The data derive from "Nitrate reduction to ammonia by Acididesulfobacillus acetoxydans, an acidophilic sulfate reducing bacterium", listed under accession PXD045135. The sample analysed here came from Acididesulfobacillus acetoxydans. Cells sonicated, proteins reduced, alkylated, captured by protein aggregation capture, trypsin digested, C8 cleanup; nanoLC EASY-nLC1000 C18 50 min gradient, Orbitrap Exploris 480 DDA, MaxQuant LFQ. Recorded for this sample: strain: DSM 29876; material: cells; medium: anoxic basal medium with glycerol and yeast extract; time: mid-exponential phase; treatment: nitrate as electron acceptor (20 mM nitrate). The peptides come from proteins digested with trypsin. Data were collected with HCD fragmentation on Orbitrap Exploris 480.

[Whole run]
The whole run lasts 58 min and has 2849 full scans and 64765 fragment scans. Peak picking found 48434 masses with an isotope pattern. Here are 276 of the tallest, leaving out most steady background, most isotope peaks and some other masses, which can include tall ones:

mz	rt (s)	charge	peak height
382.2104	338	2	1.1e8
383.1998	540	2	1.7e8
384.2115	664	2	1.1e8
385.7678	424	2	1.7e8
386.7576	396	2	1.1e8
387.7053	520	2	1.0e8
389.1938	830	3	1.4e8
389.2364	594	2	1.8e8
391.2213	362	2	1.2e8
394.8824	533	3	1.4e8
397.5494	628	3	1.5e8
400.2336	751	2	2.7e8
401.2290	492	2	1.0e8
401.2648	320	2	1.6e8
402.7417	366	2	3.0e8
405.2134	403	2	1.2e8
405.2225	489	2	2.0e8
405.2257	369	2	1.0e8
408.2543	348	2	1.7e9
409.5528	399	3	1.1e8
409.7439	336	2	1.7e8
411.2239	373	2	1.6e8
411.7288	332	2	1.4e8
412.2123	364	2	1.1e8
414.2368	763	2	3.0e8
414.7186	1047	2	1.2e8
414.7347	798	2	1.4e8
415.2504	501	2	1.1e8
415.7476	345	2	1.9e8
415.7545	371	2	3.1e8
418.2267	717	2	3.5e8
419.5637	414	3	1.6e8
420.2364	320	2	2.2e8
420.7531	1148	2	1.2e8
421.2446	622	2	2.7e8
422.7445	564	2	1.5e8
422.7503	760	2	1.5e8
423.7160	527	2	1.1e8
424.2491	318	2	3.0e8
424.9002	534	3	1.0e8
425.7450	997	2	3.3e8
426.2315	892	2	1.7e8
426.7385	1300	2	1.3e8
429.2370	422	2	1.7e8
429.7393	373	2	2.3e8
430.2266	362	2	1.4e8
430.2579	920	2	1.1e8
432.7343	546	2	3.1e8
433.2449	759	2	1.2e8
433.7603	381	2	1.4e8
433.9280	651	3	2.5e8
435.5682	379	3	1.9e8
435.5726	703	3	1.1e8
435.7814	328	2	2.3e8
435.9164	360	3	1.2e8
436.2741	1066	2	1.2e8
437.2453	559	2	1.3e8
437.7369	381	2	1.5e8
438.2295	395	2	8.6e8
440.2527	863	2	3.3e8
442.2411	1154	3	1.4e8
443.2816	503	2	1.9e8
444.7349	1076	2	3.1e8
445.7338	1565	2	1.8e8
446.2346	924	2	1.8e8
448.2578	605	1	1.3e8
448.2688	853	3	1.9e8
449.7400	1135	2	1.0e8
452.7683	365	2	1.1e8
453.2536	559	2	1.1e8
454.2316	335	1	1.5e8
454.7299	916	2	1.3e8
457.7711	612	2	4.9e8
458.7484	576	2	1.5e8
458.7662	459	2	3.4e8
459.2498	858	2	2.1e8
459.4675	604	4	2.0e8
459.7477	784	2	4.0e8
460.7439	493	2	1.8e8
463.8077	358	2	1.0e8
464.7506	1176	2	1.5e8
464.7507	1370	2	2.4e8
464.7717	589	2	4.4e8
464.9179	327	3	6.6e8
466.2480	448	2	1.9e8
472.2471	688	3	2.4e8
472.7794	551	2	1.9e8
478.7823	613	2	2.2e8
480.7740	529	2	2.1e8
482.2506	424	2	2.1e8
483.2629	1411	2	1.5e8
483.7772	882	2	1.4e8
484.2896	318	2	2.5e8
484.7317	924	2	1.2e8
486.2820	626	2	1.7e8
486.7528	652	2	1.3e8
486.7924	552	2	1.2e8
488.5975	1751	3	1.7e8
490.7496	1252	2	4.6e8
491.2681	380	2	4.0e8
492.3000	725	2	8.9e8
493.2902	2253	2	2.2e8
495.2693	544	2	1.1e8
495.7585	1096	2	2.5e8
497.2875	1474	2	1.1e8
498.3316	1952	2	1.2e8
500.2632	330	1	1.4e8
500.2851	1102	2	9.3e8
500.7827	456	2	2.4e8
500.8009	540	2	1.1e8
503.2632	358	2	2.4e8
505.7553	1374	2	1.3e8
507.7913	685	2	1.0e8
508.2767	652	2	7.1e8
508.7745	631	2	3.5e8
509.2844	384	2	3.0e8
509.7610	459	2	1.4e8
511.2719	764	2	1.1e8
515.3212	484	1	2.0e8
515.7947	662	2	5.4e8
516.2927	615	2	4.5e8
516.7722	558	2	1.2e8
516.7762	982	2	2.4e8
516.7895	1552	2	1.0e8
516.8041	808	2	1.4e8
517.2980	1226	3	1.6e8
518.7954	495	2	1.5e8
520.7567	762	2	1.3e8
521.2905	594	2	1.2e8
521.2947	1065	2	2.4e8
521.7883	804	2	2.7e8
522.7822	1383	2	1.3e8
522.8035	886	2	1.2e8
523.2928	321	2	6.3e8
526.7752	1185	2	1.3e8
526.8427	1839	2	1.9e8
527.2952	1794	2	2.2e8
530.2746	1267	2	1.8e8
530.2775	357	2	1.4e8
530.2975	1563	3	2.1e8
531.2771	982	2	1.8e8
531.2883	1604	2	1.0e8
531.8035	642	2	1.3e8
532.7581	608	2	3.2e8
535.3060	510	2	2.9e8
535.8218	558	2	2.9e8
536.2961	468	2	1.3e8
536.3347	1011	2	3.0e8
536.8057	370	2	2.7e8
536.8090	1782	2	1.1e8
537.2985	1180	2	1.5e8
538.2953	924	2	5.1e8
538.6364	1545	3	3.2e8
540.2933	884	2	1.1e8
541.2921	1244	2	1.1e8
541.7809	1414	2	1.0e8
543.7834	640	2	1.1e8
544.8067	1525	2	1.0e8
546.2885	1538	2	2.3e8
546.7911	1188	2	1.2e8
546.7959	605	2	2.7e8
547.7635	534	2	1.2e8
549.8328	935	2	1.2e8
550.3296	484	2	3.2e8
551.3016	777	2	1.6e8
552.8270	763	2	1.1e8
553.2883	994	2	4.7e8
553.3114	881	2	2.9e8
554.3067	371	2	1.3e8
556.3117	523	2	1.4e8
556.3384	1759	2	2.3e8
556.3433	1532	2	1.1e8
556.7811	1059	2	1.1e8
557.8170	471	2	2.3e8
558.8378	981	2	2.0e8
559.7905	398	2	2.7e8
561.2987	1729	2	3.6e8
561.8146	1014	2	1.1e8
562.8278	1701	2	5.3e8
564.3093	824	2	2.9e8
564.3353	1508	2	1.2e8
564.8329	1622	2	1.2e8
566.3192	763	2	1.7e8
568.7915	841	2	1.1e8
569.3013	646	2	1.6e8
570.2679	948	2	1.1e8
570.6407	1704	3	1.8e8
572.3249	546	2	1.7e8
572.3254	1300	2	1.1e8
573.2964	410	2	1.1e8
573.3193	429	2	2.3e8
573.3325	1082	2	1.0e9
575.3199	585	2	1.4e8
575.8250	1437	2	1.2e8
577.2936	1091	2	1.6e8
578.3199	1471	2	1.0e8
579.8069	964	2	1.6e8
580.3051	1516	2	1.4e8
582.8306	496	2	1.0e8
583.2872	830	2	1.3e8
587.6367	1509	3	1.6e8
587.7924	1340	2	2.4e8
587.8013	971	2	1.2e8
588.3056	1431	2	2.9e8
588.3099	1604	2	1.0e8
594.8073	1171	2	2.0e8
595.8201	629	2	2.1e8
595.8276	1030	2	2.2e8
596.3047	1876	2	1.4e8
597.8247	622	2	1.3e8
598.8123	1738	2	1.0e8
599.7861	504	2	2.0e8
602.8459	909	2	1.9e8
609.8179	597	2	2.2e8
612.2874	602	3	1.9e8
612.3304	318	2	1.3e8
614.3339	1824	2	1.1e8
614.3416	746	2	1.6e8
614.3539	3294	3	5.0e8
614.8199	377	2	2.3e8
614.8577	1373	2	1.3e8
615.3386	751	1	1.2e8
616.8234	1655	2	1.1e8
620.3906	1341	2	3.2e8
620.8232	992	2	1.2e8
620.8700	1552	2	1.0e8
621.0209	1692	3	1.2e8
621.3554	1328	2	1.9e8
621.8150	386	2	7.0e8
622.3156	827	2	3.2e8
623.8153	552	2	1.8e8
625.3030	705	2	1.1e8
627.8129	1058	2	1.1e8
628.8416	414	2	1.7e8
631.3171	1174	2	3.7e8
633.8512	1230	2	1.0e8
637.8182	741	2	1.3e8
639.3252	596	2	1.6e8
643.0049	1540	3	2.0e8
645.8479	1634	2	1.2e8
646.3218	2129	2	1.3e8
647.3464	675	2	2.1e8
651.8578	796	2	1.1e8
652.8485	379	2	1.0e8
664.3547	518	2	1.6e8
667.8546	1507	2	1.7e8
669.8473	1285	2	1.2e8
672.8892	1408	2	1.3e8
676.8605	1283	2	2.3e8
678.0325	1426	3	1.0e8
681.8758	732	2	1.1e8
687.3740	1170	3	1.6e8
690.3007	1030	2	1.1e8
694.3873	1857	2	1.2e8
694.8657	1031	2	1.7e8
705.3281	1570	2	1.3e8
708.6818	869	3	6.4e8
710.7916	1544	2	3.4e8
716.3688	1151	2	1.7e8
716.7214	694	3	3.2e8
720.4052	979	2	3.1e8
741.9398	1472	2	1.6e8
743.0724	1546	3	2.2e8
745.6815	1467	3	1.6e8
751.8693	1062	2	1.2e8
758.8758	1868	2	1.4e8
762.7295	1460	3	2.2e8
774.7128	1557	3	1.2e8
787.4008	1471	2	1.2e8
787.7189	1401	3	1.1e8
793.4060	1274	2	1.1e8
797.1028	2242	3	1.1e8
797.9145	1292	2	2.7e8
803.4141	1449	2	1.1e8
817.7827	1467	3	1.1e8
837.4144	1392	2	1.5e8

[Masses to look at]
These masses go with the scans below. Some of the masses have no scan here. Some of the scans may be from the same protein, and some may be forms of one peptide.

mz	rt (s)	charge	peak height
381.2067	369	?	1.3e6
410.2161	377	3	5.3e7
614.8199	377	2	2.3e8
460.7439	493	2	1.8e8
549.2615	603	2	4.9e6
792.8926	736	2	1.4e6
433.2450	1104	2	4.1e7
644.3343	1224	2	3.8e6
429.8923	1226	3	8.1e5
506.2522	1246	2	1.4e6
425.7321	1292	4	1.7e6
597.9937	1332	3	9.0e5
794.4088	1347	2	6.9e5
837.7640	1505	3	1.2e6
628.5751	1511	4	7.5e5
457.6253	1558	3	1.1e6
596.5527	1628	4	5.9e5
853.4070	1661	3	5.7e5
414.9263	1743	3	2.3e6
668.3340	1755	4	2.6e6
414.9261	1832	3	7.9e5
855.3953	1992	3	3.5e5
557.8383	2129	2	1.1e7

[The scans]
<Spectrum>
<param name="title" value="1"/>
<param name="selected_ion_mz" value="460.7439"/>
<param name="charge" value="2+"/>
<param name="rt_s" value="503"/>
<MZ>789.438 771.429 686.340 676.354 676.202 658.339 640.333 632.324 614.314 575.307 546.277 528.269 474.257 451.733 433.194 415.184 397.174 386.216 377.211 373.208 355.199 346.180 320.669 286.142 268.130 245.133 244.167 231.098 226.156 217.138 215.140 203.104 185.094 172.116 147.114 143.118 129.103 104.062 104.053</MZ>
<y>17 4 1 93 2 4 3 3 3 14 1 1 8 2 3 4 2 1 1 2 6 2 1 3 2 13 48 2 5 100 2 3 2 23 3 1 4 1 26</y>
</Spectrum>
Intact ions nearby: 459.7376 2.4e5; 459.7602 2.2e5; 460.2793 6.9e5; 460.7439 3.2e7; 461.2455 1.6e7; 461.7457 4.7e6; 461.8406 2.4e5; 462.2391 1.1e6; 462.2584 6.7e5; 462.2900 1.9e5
Candidate: MITTTEPK, 99%
From: Stage IV sporulation protein A (DEACI_2607, A0A8S0Y3G1)
Marked peaks: 104.053 is M immonium, 129.103 is y1-18, 147.114 is y1, 185.094 is internal TT-18, 203.104 is internal TT, 215.140 is internal IT, 217.138 is a2, 226.156 is y2-18, 231.098 is internal TE, 244.167 is y2, 245.133 is b2, 346.180 is b3, 355.199 is y3-18, 373.208 is y3, 386.216 is y7-18^2, 433.194 is internal TTTE, 451.733 is precursor-18^2, 474.257 is y4, 575.307 is y5, 658.339 is y6-18, 676.354 is y6, 771.429 is y7-18, 789.438 is y7

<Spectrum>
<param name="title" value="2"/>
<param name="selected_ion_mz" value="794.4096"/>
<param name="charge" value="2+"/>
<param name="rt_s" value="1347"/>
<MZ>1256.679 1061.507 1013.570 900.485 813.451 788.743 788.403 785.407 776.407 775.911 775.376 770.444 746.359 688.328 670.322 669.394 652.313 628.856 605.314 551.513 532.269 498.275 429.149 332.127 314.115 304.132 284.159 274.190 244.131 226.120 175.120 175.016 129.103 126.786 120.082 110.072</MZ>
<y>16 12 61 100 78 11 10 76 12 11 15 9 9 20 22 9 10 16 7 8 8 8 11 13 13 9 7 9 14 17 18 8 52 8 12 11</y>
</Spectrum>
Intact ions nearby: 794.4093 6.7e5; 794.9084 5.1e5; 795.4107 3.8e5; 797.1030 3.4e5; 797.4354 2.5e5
Candidate: EW(+15.99)DKLSPAIEEVR, 75%; or something else, 25%
From: Stage IV sporulation protein A (DEACI_2607, A0A8S0Y3G1), if the peptide is right
Marked peaks: 175.120 is y1, 244.131 is internal DK, 274.190 is y2, 304.132 is a2, 314.115 is b2-18, 332.127 is b2, 429.149 is b3-18, 532.269 is y4, 628.856 is y11^2, 670.322 is b5-18, 688.328 is b5, 775.376 is b6, 785.407 is precursor-18^2, 813.451 is y7, 900.485 is y8, 1013.570 is y9, 1256.679 is y11

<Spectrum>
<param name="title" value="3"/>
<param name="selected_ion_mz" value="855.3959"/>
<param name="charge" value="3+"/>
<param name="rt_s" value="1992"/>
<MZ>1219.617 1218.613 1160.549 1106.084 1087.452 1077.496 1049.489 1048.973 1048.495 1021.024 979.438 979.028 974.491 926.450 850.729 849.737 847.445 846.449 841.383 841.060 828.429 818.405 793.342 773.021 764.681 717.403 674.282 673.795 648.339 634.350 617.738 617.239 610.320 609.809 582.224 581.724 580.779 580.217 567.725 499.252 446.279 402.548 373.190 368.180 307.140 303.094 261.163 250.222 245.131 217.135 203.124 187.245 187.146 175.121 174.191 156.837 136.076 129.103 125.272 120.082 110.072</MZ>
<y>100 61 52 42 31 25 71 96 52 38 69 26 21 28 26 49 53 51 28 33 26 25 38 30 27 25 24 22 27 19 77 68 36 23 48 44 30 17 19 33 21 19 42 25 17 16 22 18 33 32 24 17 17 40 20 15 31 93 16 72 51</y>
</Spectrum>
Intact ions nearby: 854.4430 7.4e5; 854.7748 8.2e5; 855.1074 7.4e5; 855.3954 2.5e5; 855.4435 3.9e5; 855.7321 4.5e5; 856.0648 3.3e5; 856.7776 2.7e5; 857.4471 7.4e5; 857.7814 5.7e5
Candidate: MVHTPWNEEAIPFQEAAEIGTR and a potassium ion in place of a proton (+37.956 Da), position not fixed by the fragments, 40%; or something else, 60%
From: Stage IV sporulation protein A (DEACI_2607, A0A8S0Y3G1), if the peptide is right
Marked peaks: 110.072 is H immonium, 120.082 is F immonium, 175.121 is y1, 203.124 is a2, 368.180 is b3, 373.190 is internal PFQ, 446.279 is y4, 581.724 is b9^2, 582.224 is b9^2+i, 609.809 is y11^2, 617.239 is b10^2, 617.738 is b10^2+i, 673.795 is b11^2, 717.403 is y7, 828.429 is y8-18, 841.383 is y15-17^2, 846.449 is y8, 849.737 is precursor-17^3, 974.491 is y9, 1048.495 is y18^2, 1218.613 is y11

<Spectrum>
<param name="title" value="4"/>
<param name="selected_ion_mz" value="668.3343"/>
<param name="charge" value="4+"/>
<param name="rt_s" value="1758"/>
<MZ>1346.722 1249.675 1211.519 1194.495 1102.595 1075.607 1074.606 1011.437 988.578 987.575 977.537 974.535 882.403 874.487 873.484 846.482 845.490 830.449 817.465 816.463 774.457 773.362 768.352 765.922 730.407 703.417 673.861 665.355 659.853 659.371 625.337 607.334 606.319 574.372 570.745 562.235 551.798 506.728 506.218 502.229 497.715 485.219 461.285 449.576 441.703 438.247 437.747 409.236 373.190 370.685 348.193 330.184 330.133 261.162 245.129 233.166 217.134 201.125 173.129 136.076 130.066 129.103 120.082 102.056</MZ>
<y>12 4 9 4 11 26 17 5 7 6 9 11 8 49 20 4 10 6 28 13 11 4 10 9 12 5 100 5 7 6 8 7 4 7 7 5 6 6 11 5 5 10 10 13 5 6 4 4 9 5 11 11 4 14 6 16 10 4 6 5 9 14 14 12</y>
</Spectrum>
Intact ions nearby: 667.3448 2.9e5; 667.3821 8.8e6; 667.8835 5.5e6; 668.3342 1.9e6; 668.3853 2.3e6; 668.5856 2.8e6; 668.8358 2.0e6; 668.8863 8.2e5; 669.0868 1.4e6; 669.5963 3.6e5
Candidate: M(+15.99)VHTPWNEEAIPFQEAAEIGTRK, 99%
From: Stage IV sporulation protein A (DEACI_2607, A0A8S0Y3G1)
Marked peaks: 102.056 is E immonium, 120.082 is F immonium, 129.103 is y1-18, 217.134 is internal PF-28, 245.129 is internal PF, 330.133 is internal EEA, 373.190 is internal PFQ, 441.703 is b7^2, 449.576 is y12^3, 461.285 is y4, 485.219 is b4, 497.715 is b8-17^2, 506.218 is b8^2, 551.798 is y10^2, 562.235 is b9-17^2, 570.745 is b9^2, 574.372 is y5, 625.337 is y11^2, 665.355 is y12-17^2, 673.861 is y12^2, 703.417 is y6, 730.407 is y13^2, 765.922 is y14^2, 768.352 is b6, 774.457 is y7, 830.449 is y15^2, 845.490 is y8, 882.403 is b7, 974.535 is y9, 1011.437 is b8, 1102.595 is y10, 1194.495 is b10-17, 1211.519 is b10, 1249.675 is y11, 1346.722 is y12

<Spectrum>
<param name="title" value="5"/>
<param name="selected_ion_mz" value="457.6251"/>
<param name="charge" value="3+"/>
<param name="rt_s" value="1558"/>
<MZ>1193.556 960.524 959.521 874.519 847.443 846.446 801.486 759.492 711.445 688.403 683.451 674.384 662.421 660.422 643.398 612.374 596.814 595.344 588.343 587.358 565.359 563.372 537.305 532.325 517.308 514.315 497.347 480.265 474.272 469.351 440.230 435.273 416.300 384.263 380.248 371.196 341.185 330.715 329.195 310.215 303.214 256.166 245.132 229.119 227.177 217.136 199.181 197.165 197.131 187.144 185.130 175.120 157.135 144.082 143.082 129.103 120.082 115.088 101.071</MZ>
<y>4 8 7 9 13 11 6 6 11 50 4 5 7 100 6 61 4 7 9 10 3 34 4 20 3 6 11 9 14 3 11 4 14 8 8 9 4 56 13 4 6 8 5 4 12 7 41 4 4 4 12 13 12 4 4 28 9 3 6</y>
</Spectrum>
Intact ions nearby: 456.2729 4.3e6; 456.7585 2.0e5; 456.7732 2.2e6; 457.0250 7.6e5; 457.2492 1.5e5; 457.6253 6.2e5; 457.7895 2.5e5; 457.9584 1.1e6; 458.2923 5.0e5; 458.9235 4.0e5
Candidate: KLAAIDVPFLRK, 99%
From: HD/PDEase domain protein (DEACI_0302, A0A8S0XAC0)
Marked peaks: 115.088 is internal AA-28, 120.082 is F immonium, 129.103 is y1-18, 143.082 is internal AA, 157.135 is internal LA-28, 185.130 is internal LA, 197.131 is internal VP, 217.136 is internal PF-28, 229.119 is internal ID, 245.132 is internal PF, 256.166 is internal LAA, 303.214 is y2, 330.715 is y5^2, 371.196 is internal AAID, 380.248 is y6^2, 384.263 is b4, 416.300 is y3, 469.351 is a5, 497.347 is b5, 514.315 is internal PFLR, 563.372 is y4, 595.344 is b6-17, 612.374 is b6, 643.398 is y5-17, 660.422 is y5, 683.451 is a7, 711.445 is b7, 759.492 is y6, 874.519 is y7
Likely also present: LITLGLER (2+, m/z 457.79): 175.120 is y1, 227.177 is b2, 474.272 is y4, 587.358 is y5, 688.403 is y6, 801.486 is y7

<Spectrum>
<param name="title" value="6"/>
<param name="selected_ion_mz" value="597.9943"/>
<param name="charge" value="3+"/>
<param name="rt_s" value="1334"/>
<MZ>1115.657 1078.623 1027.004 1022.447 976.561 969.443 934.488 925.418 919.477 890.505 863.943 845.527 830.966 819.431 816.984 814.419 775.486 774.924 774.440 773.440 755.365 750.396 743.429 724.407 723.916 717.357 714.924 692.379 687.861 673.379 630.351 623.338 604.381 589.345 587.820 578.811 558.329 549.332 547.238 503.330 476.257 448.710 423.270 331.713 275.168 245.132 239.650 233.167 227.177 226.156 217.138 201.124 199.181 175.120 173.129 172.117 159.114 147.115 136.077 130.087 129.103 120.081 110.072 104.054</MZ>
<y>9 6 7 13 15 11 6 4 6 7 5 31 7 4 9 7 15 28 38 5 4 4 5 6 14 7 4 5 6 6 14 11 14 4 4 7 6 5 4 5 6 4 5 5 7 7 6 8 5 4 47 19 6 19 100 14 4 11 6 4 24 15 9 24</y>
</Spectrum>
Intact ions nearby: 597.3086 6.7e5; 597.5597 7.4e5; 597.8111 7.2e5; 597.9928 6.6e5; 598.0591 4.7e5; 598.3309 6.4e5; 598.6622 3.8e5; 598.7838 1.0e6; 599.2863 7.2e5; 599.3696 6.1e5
Relative to scan 1, this peptide measures about 871.49 Da heavier. Recurring here: that scan's b2 and y1. Moved by the same mass: scan 1's y2 to 1115.657 (y10 here).
Candidate: MITTTEPKFIPSEAVK, 99%
From: Stage IV sporulation protein A (DEACI_2607, A0A8S0Y3G1)
Marked peaks: 104.054 is M immonium, 120.081 is F immonium, 129.103 is y1-18, 130.087 is y1-17, 147.115 is y1, 159.114 is y3^2, 217.138 is a2, 245.132 is b2, 549.332 is y10-18^2, 558.329 is y10^2, 630.351 is y6, 673.379 is y12^2, 743.429 is y7, 814.419 is b15-18^2, 830.966 is y15^2, 890.505 is y8, 1115.657 is y10

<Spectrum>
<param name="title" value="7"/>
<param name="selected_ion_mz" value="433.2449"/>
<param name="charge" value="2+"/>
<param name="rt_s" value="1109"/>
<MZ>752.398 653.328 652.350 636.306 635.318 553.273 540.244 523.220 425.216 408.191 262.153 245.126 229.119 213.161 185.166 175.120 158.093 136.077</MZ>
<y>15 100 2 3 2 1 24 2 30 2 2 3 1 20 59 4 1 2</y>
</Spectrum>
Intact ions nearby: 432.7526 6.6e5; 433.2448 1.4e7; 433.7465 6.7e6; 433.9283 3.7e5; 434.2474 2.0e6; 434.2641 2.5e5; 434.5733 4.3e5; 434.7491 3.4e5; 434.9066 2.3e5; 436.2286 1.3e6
Candidate: LVLDYSR, 99%
From: Stage IV sporulation protein A (DEACI_2607, A0A8S0Y3G1)
Marked peaks: 136.077 is Y immonium, 158.093 is y1-17, 175.120 is y1, 185.166 is a2, 213.161 is b2, 229.119 is internal LD, 245.126 is y2-17, 262.153 is y2, 408.191 is y3-17, 425.216 is y3, 523.220 is y4-17, 540.244 is y4, 635.318 is y5-18, 636.306 is y5-17, 653.328 is y5, 752.398 is y6

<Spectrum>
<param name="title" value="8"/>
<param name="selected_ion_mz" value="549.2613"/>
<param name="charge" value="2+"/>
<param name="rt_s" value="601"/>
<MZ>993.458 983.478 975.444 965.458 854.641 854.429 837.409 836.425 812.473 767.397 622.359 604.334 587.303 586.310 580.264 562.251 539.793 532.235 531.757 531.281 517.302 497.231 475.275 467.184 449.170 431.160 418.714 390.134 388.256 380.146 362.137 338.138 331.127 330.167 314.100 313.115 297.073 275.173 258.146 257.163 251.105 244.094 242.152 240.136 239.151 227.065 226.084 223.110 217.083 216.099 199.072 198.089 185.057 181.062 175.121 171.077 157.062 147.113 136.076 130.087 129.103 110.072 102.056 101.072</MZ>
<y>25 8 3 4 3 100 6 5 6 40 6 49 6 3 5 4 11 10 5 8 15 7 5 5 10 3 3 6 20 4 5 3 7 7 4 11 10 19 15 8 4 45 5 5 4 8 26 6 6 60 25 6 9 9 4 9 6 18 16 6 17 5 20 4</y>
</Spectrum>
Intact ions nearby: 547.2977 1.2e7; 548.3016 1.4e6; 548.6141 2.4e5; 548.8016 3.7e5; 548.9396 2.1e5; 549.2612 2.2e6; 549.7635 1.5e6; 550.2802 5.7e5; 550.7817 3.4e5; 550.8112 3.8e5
Candidate: NESYSELQK, 99%
From: HD/PDEase domain protein (DEACI_0302, A0A8S0XAC0)
Marked peaks: 101.072 is Q immonium, 102.056 is E immonium, 129.103 is y1-18, 130.087 is y1-17, 136.076 is Y immonium, 147.113 is y1, 199.072 is internal ES-18, 216.099 is a2, 217.083 is internal ES, 223.110 is internal SY-28, 226.084 is b2-18, 227.065 is b2-17, 242.152 is internal LQ, 244.094 is b2, 251.105 is internal SY, 257.163 is y2-18, 258.146 is y2-17, 275.173 is y2, 313.115 is b3-18, 314.100 is b3-17, 330.167 is internal SEL, 331.127 is b3, 338.138 is internal SYS, 362.137 is internal ESY-18, 380.146 is internal ESY, 388.256 is y3, 418.714 is y7-18^2, 517.302 is y4, 587.303 is y5-17, 604.334 is y5, 767.397 is y6, 836.425 is y7-18, 837.409 is y7-17, 854.429 is y7, 965.458 is y8-18, 983.478 is y8

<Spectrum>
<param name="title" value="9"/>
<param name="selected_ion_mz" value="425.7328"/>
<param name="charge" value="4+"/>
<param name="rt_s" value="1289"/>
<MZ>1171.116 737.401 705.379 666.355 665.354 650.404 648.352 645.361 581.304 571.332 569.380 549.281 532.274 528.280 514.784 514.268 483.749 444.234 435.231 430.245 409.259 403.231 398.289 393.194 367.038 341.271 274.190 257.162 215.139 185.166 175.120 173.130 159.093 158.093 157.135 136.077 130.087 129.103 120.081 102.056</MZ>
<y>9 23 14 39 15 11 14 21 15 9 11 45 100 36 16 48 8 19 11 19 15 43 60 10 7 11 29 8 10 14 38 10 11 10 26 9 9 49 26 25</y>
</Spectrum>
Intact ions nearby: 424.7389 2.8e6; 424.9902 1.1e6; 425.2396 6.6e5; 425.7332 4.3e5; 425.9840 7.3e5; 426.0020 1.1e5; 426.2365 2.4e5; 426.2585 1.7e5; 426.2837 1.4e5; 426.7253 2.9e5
Candidate: KEWDKLSPAIEEVR, 99%
From: Stage IV sporulation protein A (DEACI_2607, A0A8S0Y3G1)
Marked peaks: 102.056 is E immonium, 158.093 is y1-17, 159.093 is W immonium, 175.120 is y1, 257.162 is y2-17, 274.190 is y2, 403.231 is y3, 435.231 is b7-18^2, 444.234 is b7^2, 483.749 is b8-18^2, 514.268 is y4-18, 528.280 is b9^2, 532.274 is y4, 571.332 is y10^2, 645.361 is y5

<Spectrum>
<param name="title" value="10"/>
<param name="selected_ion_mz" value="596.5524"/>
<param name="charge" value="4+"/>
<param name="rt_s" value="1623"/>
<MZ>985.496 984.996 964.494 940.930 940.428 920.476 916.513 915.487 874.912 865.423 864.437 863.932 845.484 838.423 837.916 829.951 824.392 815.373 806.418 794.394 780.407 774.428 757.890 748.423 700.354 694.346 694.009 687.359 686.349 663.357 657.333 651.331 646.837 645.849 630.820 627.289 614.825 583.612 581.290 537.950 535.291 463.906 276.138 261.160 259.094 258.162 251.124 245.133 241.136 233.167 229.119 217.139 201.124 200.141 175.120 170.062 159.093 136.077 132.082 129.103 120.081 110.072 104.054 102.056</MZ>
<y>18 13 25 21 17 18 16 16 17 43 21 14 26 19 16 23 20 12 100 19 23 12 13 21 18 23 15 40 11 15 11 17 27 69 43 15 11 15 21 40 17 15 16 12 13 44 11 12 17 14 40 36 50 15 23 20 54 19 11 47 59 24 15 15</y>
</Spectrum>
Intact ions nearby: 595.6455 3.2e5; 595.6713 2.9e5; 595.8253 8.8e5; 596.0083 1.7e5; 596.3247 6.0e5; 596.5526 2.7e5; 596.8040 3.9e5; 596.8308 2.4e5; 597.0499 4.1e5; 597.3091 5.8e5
Candidate: WVEELDPSHPVRASFEETVR, 90%
From: Stage IV sporulation protein A (DEACI_2607, A0A8S0Y3G1)
Marked peaks: 102.056 is E immonium, 110.072 is H immonium, 120.081 is F immonium, 159.093 is W immonium, 175.120 is y1, 258.162 is a2, 537.950 is y14^3, 645.849 is y11^2, 657.333 is b5, 757.890 is y13^2, 806.418 is y14^2, 863.932 is y15^2, 864.437 is y15^2+i, 920.476 is y16^2, 984.996 is y17^2, 985.496 is y17^2+i
Likely also present: DIVAMQGPFSK (2+, m/z 596.81): 229.119 is b2, 535.291 is y5, 794.394 is y7, 865.423 is y8, 964.494 is y9

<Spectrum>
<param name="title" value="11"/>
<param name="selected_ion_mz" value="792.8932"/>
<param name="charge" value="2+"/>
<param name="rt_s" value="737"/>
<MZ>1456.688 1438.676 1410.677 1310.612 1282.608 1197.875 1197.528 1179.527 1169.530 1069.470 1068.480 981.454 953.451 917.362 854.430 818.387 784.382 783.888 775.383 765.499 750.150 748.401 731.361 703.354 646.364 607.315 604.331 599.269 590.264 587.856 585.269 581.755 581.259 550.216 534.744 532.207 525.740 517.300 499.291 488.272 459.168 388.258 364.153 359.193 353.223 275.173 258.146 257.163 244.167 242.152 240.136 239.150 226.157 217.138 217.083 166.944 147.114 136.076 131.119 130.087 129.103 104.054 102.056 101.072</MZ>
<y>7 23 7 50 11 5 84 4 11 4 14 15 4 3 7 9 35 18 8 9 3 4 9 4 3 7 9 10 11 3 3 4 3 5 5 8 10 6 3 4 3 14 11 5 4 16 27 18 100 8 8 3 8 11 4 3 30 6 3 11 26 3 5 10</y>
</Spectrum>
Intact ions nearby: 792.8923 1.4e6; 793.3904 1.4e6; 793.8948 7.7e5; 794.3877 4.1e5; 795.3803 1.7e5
Against scan 8, this peptide measures about 487.26 Da heavier. Shared peaks include that scan's y1, y2, y3, y4, y5 and y7. Moved by the same mass: that scan's b2 to 731.361 (b6 here), b3 to 818.387 (b7 here).
Candidate: MLSRNESYSELQK, 99%
From: HD/PDEase domain protein (DEACI_0302, A0A8S0XAC0)
Marked peaks: 101.072 is Q immonium, 102.056 is E immonium, 104.054 is M immonium, 129.103 is y1-18, 130.087 is y1-17, 136.076 is Y immonium, 147.114 is y1, 217.083 is internal ES, 217.138 is a2, 242.152 is internal LQ, 257.163 is y2-18, 258.146 is y2-17, 275.173 is y2, 388.258 is y3, 488.272 is b4, 499.291 is y4-18, 517.300 is y4, 525.740 is b9-18^2, 534.744 is b9^2, 590.264 is b10-18^2, 599.269 is b10^2, 604.331 is y5, 731.361 is b6, 783.888 is precursor-18^2, 784.382 is precursor-17^2, 818.387 is b7, 854.430 is y7, 953.451 is a8, 981.454 is b8, 1068.480 is b9, 1169.530 is a10, 1179.527 is b10-18, 1197.528 is b10, 1310.612 is b11, 1410.677 is a12, 1438.676 is b12

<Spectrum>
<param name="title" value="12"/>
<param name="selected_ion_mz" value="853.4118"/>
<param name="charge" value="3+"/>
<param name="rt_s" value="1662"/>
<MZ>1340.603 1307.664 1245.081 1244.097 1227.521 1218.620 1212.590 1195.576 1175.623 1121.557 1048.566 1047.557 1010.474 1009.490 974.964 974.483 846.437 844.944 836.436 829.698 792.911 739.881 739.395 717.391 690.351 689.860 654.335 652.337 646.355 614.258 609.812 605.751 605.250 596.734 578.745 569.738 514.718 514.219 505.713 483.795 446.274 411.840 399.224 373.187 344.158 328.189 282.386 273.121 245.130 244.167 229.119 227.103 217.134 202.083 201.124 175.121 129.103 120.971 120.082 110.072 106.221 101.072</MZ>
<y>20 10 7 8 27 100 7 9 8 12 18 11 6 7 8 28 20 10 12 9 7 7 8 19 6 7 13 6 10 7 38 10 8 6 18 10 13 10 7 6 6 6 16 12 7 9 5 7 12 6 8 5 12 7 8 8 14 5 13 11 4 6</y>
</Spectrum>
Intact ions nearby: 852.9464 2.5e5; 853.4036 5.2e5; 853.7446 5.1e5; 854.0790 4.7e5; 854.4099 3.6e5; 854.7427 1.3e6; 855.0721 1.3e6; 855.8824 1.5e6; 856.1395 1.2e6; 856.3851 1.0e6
Candidate: M(+15.99)VHTPW(+15.99)NEEAIPFQEAAEIGTR, 45%; or M(+15.99)VH(+15.99)TPWNEEAIPFQEAAEIGTR, 10%; or MVH(+15.99)TPW(+15.99)NEEAIPFQEAAEIGTR, 5%; or something else, 40%
From: Stage IV sporulation protein A (DEACI_2607, A0A8S0Y3G1), if the peptide is right
Marked peaks (best match): 101.072 is Q immonium, 110.072 is H immonium, 120.082 is F immonium, 175.121 is y1, 217.134 is internal PF-28, 245.130 is internal PF, 373.187 is internal PFQ, 446.274 is y4, 505.713 is b8-17^2, 514.219 is b8^2, 514.718 is b8^2+i, 569.738 is b9-18^2, 578.745 is b9^2, 605.250 is b10-18^2, 605.751 is b10-17^2, 609.812 is y11^2, 614.258 is b10^2, 646.355 is y6, 717.391 is y7, 846.437 is y8, 974.483 is y9, 1121.557 is y10, 1218.620 is y11, 1227.521 is b10, 1340.603 is b11

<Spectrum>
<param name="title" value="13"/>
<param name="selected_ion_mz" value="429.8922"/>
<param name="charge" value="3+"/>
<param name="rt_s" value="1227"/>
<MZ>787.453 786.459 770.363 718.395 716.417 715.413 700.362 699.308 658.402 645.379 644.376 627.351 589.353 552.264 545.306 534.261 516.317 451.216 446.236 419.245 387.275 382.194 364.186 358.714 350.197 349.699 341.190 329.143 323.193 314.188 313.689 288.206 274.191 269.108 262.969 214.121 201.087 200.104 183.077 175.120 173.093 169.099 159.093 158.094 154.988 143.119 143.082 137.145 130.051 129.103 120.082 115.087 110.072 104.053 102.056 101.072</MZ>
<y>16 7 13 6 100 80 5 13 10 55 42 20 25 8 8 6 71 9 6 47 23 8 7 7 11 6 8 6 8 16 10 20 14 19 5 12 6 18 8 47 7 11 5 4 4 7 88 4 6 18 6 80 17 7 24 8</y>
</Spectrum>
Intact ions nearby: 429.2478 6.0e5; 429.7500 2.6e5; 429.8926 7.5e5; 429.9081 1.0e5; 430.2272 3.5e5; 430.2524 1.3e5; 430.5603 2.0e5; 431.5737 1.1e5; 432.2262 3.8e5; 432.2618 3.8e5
Candidate: HMLSTEAVMLR, 99%
From: HD/PDEase domain protein (DEACI_0302, A0A8S0XAC0)
Marked peaks: 102.056 is E immonium, 104.053 is M immonium, 110.072 is H immonium, 158.094 is y1-17, 175.120 is y1, 269.108 is b2, 288.206 is y2, 364.186 is b3-18, 382.194 is b3, 419.245 is y3, 451.216 is b4-18, 552.264 is b5-18, 589.353 is y5, 699.308 is b6, 718.395 is y6, 770.363 is b7

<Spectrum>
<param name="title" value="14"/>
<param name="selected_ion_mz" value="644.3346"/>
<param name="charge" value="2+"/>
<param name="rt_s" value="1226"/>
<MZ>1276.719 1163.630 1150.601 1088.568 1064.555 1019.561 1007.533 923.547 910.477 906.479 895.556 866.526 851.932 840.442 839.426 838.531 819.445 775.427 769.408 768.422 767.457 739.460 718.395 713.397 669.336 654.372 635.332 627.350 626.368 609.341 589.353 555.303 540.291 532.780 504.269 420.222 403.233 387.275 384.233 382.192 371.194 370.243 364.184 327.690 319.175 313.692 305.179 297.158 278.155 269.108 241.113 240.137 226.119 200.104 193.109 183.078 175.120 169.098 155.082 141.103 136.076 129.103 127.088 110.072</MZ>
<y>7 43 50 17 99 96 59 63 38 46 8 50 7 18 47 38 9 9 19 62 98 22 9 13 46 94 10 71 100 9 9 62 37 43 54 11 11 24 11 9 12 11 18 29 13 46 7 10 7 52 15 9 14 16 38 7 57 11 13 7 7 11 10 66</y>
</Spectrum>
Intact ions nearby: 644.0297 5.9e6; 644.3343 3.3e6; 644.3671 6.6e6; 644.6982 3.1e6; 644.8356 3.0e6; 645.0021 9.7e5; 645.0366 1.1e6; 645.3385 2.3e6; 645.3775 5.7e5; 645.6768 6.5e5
Same neutral mass as scan 13, in a different charge state and at about the same time. Recurring here: scan 13's b2, b3, y1, y5 and y6.
Candidate: HMLSTEAVMLR, 99%
From: HD/PDEase domain protein (DEACI_0302, A0A8S0XAC0)
Marked peaks: 110.072 is H immonium, 175.120 is y1, 241.113 is a2, 269.108 is b2, 364.184 is b3-18, 382.192 is b3, 589.353 is y5, 635.332 is precursor-18^2, 718.395 is y6, 819.445 is y7, 906.479 is y8, 1019.561 is y9, 1150.601 is y10
Likely also present: IRGNNVLVGPAAVEHLDR (3+, m/z 644.03): 403.233 is y3, 540.291 is y4, 555.303 is b5, 654.372 is b6, 669.336 is y5, 767.457 is b7, 866.526 is b8, 910.477 is y8, 923.547 is b9, 1007.533 is y9, 1064.555 is y10, 1163.630 is y11

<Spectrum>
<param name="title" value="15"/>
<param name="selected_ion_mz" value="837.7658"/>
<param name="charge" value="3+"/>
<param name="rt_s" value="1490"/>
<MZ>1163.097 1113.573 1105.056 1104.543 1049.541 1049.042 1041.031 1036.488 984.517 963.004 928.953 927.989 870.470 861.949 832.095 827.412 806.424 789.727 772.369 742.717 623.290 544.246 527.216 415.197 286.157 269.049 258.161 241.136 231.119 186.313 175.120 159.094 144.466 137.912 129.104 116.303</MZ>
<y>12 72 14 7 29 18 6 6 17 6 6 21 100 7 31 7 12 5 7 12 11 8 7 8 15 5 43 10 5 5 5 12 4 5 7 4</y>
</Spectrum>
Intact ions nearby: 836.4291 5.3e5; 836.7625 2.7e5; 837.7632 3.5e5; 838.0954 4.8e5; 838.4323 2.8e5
Compared with scan 10, the neutral mass is about 128.10 Da heavier. Moved by the same mass, divided by the ion's charge: that scan's y14^2 to 870.470 (y15^2 here), y15^2 to 927.989 (y16^2 here), y16^2 to 984.517 (y17^2 here), y17^2 to 1049.042 (y18^2 here).
Candidate: WVEELDPSHPVRASFEETVRK, 90%
From: Stage IV sporulation protein A (DEACI_2607, A0A8S0Y3G1)
Marked peaks: 129.104 is y1-18, 159.094 is W immonium, 258.161 is a2, 286.157 is b2, 415.197 is b3, 544.246 is b4, 742.717 is y19^3, 772.369 is b6, 832.095 is precursor-17^3, 861.949 is y15-17^2, 870.470 is y15^2, 927.989 is y16^2, 984.517 is y17^2, 1049.042 is y18^2, 1049.541 is y9-17, 1104.543 is y19-18^2, 1105.056 is y19-17^2, 1113.573 is y19^2, 1163.097 is y20^2

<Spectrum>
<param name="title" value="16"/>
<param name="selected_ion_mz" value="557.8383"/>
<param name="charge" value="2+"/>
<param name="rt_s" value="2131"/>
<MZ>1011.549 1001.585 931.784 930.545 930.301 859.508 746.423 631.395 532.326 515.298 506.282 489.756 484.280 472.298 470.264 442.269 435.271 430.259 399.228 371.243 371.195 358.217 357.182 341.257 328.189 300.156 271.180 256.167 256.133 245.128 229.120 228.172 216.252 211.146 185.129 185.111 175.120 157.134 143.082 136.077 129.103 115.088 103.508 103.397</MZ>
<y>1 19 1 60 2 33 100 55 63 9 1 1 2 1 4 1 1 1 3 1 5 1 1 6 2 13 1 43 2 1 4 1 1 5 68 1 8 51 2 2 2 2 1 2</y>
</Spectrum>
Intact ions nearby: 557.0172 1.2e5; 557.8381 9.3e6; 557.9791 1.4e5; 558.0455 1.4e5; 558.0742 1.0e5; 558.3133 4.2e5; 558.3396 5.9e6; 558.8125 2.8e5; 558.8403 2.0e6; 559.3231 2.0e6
Candidate: LAAIDVPFLR, 99%
From: HD/PDEase domain protein (DEACI_0302, A0A8S0XAC0)
Marked peaks: 115.088 is internal AA-28, 143.082 is internal AA, 157.134 is a2, 175.120 is y1, 185.129 is b2, 228.172 is a3, 229.120 is internal ID, 245.128 is internal PF, 256.167 is b3, 271.180 is y2-17, 300.156 is internal AID, 328.189 is internal IDV, 358.217 is internal PFL, 371.195 is internal AAID, 399.228 is internal AIDV, 430.259 is y7^2, 435.271 is y3, 484.280 is b5, 515.298 is y4-17, 532.326 is y4, 631.395 is y5, 746.423 is y6, 859.508 is y7, 930.545 is y8, 1001.585 is y9

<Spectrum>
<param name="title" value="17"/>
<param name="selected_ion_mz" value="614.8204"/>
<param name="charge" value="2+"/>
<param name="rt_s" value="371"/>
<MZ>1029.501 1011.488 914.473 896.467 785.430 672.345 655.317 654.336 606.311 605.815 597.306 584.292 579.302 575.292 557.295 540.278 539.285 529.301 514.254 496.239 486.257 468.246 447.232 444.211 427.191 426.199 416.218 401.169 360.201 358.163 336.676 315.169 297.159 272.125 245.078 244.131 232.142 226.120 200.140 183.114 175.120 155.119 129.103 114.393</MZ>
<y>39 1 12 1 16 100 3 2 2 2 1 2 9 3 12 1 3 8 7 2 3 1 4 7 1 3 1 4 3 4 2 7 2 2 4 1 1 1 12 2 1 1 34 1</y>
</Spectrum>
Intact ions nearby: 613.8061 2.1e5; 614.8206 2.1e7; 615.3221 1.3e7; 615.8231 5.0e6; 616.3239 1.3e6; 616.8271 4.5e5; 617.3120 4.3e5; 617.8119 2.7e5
Candidate: AKDELPQSGAGR, 99%
From: Stage IV sporulation protein A (DEACI_2607, A0A8S0Y3G1)
Marked peaks: 175.120 is y1, 183.114 is b2-17, 200.140 is b2, 226.120 is internal PQ, 232.142 is y2, 244.131 is internal KD, 245.078 is internal DE, 297.159 is b3-18, 315.169 is b3, 336.676 is y7^2, 358.163 is internal DEL, 360.201 is y4, 416.218 is a4, 426.199 is b4-18, 444.211 is b4, 447.232 is y5, 468.246 is internal ELPQ, 486.257 is internal KDEL, 529.301 is a5, 539.285 is b5-18, 557.295 is b5, 575.292 is y6, 579.302 is y11^2, 605.815 is precursor-18^2, 606.311 is precursor-17^2, 655.317 is y7-17, 672.345 is y7, 785.430 is y8, 896.467 is y9-18, 914.473 is y9, 1011.488 is y10-18, 1029.501 is y10

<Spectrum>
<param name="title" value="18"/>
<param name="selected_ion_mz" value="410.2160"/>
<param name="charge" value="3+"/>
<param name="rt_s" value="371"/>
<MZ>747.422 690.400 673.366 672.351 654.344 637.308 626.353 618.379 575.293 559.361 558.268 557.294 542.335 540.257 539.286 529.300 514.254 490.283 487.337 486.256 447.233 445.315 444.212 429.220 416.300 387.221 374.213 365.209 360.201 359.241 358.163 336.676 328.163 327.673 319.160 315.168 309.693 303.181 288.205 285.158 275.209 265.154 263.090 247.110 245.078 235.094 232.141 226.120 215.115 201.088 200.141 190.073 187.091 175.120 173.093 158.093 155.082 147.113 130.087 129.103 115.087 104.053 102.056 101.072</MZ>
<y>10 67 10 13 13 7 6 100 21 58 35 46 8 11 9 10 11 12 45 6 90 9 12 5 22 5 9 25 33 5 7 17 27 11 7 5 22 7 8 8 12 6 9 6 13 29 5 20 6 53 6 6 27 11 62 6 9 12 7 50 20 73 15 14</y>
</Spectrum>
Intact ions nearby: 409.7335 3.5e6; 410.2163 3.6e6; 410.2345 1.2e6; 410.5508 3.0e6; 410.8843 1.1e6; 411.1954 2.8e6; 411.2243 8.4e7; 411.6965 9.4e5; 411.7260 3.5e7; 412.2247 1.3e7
The same neutral mass as scan 17, at another charge and at about the same time. Recurring here: scan 17's b5, y1, y2, y4, y5, y6, y7 and y7^2.
Candidate: AKDELPQSGAGR, 99%
From: Stage IV sporulation protein A (DEACI_2607, A0A8S0Y3G1)
Marked peaks: 101.072 is Q immonium, 102.056 is E immonium, 158.093 is y1-17, 175.120 is y1, 200.141 is b2, 215.115 is y2-17, 232.141 is y2, 303.181 is y3, 315.168 is b3, 319.160 is b6-17^2, 327.673 is b6^2, 328.163 is y7-17^2, 336.676 is y7^2, 358.163 is internal DEL, 360.201 is y4, 429.220 is y5-18, 444.212 is b4, 447.233 is y5, 486.256 is internal KDEL, 529.300 is a5, 539.286 is b5-18, 557.294 is b5, 558.268 is y6-17, 575.293 is y6, 626.353 is a6, 654.344 is b6, 672.351 is y7

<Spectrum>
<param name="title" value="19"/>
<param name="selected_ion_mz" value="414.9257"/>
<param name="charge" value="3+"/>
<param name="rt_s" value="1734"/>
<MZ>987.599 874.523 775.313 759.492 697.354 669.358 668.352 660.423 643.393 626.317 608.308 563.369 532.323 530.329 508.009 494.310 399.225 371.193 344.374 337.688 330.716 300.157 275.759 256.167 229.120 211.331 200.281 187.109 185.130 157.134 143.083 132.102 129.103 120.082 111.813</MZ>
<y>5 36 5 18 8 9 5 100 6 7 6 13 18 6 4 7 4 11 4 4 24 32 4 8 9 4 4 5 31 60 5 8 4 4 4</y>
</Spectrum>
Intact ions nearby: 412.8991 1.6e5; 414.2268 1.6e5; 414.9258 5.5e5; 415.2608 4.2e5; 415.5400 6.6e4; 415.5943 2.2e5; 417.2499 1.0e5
Compared with scan 16, the neutral mass is about 128.09 Da heavier. Shared peaks include scan 16's b2 and b3. Shifted by that mass: that scan's y3 to 563.369 (y4 here), y4 to 660.423 (y5 here), y5 to 759.492 (y6 here), y6 to 874.523 (y7 here), y7 to 987.599 (y8 here).
Candidate: LAAIDVPFLRK, 99%
From: HD/PDEase domain protein (DEACI_0302, A0A8S0XAC0)
Marked peaks: 120.082 is F immonium, 129.103 is y1-18, 143.083 is internal AA, 157.134 is a2, 185.130 is b2, 229.120 is internal ID, 256.167 is b3, 300.157 is internal AID, 330.716 is y5^2, 371.193 is internal AAID, 399.225 is internal AIDV, 494.310 is y8^2, 563.369 is y4, 643.393 is y5-17, 660.423 is y5, 759.492 is y6, 874.523 is y7, 987.599 is y8

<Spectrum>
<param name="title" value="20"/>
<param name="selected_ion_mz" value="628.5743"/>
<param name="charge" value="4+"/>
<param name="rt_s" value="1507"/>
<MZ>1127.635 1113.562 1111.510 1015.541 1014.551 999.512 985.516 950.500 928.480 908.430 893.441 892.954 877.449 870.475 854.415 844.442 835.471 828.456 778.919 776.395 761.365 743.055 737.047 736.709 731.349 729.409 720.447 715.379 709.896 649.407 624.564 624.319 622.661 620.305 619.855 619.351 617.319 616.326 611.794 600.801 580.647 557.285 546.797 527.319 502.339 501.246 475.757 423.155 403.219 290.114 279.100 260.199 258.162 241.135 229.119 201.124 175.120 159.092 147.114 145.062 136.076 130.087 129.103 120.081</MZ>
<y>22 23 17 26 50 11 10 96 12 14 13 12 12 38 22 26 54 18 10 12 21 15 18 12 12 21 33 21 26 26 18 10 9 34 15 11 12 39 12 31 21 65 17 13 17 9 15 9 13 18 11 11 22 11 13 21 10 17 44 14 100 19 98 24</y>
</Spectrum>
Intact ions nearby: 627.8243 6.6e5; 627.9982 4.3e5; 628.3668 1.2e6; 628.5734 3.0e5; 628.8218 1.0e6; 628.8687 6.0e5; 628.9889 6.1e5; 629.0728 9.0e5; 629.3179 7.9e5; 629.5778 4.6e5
Against scan 10, the neutral mass is about 128.09 Da heavier. Moved by the same mass, divided by the ion's charge: that scan's y11^2 to 709.896 (y12^2 here), y14^2 to 870.475 (y15^2 here), y14^3 to 580.647 (y15^3 here).
Candidate: WVEELDPSHPVRASFEETVRK, 60%; or something else, 40%
From: Stage IV sporulation protein A (DEACI_2607, A0A8S0Y3G1), if the peptide is right
Marked peaks: 120.081 is F immonium, 129.103 is y1-18, 130.087 is y1-17, 147.114 is y1, 159.092 is W immonium, 258.162 is a2, 557.285 is y19^4, 580.647 is y15^3, 624.319 is precursor-17^4, 624.564 is precursor-17^4+i, 709.896 is y12^2, 870.475 is y15^2, 1113.562 is y19^2
Likely also present: KLGLDIPMNVR (2+, m/z 628.37): 175.120 is y1, 527.319 is b5, 616.326 is y5, 729.409 is y6, 844.442 is y7, 1014.551 is y9, 1127.635 is y10

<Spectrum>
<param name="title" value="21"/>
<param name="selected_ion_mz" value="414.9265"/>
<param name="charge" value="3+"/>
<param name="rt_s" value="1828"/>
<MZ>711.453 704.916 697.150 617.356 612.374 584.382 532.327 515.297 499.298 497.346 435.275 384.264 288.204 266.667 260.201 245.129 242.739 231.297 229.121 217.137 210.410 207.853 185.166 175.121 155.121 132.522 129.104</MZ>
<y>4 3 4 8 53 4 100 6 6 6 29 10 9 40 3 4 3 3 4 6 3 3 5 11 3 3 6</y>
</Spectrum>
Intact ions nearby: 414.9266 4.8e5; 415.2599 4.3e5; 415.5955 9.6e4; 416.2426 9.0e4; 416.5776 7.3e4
Compared with scan 16, this peptide measures about 128.10 Da heavier. Shared peaks include scan 16's y1, y3 and y4. Moved by the same mass: that scan's b3 to 384.264 (b4 here), b5 to 612.374 (b6 here).
Candidate: KLAAIDVPFLR, 99%
From: HD/PDEase domain protein (DEACI_0302, A0A8S0XAC0)
Marked peaks: 175.121 is y1, 217.137 is internal PF-28, 229.121 is internal ID, 245.129 is internal PF, 266.667 is y4^2, 288.204 is y2, 384.264 is b4, 435.275 is y3, 497.346 is b5, 515.297 is y4-17, 532.327 is y4, 584.382 is a6, 612.374 is b6, 711.453 is b7

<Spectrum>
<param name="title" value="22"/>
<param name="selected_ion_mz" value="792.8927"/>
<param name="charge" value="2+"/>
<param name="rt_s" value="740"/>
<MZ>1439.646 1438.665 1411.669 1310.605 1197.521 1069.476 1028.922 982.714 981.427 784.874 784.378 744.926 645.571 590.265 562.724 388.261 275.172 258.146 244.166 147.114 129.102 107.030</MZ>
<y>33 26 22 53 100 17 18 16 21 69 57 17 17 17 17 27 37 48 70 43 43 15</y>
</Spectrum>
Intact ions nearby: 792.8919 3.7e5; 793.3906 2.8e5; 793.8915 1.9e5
The same precursor as scan 11 and at about the same time. Recurring here: scan 11's b10, b11, b12, y1 and y2.
Candidate: MLSRNESYSELQK, 90%
From: HD/PDEase domain protein (DEACI_0302, A0A8S0XAC0)
Marked peaks: 129.102 is y1-18, 147.114 is y1, 258.146 is y2-17, 275.172 is y2, 590.265 is b10-18^2, 784.378 is precursor-17^2, 784.874 is precursor-17^2+i, 1197.521 is b10, 1310.605 is b11, 1438.665 is b12

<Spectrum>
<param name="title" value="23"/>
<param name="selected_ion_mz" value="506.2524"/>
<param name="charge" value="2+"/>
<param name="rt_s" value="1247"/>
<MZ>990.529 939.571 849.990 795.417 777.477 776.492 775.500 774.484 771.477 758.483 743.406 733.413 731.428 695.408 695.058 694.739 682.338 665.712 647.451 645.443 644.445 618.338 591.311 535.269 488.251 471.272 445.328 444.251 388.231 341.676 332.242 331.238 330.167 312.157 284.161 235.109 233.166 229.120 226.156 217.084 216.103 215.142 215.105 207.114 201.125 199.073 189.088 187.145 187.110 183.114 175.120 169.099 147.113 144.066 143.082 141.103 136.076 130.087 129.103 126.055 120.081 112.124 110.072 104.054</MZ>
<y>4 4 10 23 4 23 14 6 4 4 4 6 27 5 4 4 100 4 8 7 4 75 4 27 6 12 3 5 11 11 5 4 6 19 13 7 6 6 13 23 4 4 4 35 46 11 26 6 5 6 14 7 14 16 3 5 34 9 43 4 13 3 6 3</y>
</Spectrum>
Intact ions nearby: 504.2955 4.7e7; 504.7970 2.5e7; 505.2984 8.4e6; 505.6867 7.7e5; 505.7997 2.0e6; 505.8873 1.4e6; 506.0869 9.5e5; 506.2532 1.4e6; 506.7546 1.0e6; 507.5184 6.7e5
Candidate: DTIFM(+15.99)NVR, 99%
From: Stage IV sporulation protein A (DEACI_2607, A0A8S0Y3G1)
Marked peaks: 104.054 is M immonium, 120.081 is F immonium, 175.120 is y1, 189.088 is a2, 199.073 is b2-18, 217.084 is b2, 312.157 is b3-18, 330.167 is b3, 341.676 is y5^2, 388.231 is y3, 471.272 is y4-64, 535.269 is y4, 618.338 is y5-64, 682.338 is y5, 731.428 is y6-64, 795.417 is y6

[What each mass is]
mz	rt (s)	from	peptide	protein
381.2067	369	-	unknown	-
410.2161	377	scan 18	AKDELPQSGAGR	Stage IV sporulation protein A (A0A8S0Y3G1)
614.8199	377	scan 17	AKDELPQSGAGR	Stage IV sporulation protein A (A0A8S0Y3G1)
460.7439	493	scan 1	MITTTEPK	Stage IV sporulation protein A (A0A8S0Y3G1)
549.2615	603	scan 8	NESYSELQK	HD/PDEase domain protein (A0A8S0XAC0)
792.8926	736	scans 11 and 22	MLSRNESYSELQK	HD/PDEase domain protein (A0A8S0XAC0)
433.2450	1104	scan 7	LVLDYSR	Stage IV sporulation protein A (A0A8S0Y3G1)
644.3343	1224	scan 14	HMLSTEAVMLR	HD/PDEase domain protein (A0A8S0XAC0)
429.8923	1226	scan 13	HMLSTEAVMLR	HD/PDEase domain protein (A0A8S0XAC0)
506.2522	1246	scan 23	DTIFM(+15.99)NVR	Stage IV sporulation protein A (A0A8S0Y3G1)
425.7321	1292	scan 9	KEWDKLSPAIEEVR	Stage IV sporulation protein A (A0A8S0Y3G1)
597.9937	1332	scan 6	MITTTEPKFIPSEAVK	Stage IV sporulation protein A (A0A8S0Y3G1)
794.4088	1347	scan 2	EW(+15.99)DKLSPAIEEVR (uncertain)	Stage IV sporulation protein A (A0A8S0Y3G1), if the peptide is right
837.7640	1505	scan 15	WVEELDPSHPVRASFEETVRK	Stage IV sporulation protein A (A0A8S0Y3G1)
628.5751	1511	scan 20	WVEELDPSHPVRASFEETVRK (uncertain)	Stage IV sporulation protein A (A0A8S0Y3G1), if the peptide is right
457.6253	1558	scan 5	KLAAIDVPFLRK	HD/PDEase domain protein (A0A8S0XAC0)
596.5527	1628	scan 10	WVEELDPSHPVRASFEETVR	Stage IV sporulation protein A (A0A8S0Y3G1)
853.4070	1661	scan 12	M(+15.99)VHTPW(+15.99)NEEAIPFQEAAEIGTR (only a guess)	Stage IV sporulation protein A (A0A8S0Y3G1), if the peptide is right
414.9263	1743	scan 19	LAAIDVPFLRK	HD/PDEase domain protein (A0A8S0XAC0)
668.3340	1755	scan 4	M(+15.99)VHTPWNEEAIPFQEAAEIGTRK	Stage IV sporulation protein A (A0A8S0Y3G1)
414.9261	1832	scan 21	KLAAIDVPFLR	HD/PDEase domain protein (A0A8S0XAC0)
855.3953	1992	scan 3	MVHTPWNEEAIPFQEAAEIGTR plus a potassium ion in place of a proton (+37.956 Da), site not determined (only a guess)	Stage IV sporulation protein A (A0A8S0Y3G1), if the peptide is right
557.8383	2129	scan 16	LAAIDVPFLR	HD/PDEase domain protein (A0A8S0XAC0)

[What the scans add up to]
- Scans 1, 4, 6, 7, 9, 10, 15, 17, 18 and 23: 9 peptides of Stage IV sporulation protein A (DEACI_2607, A0A8S0Y3G1). These scans cover residues 55-82, 87-94, 119-141, 250-270, 341-347 and 350-363 of its 494 residues. Scans 2, 3, 12 and 20 may belong here too.
- Scans 5, 8, 11, 13, 14, 16, 19, 21 and 22: 7 peptides of HD/PDEase domain protein (DEACI_0302, A0A8S0XAC0). These scans cover residues 1-13, 23-33 and 127-138 of its 184 residues.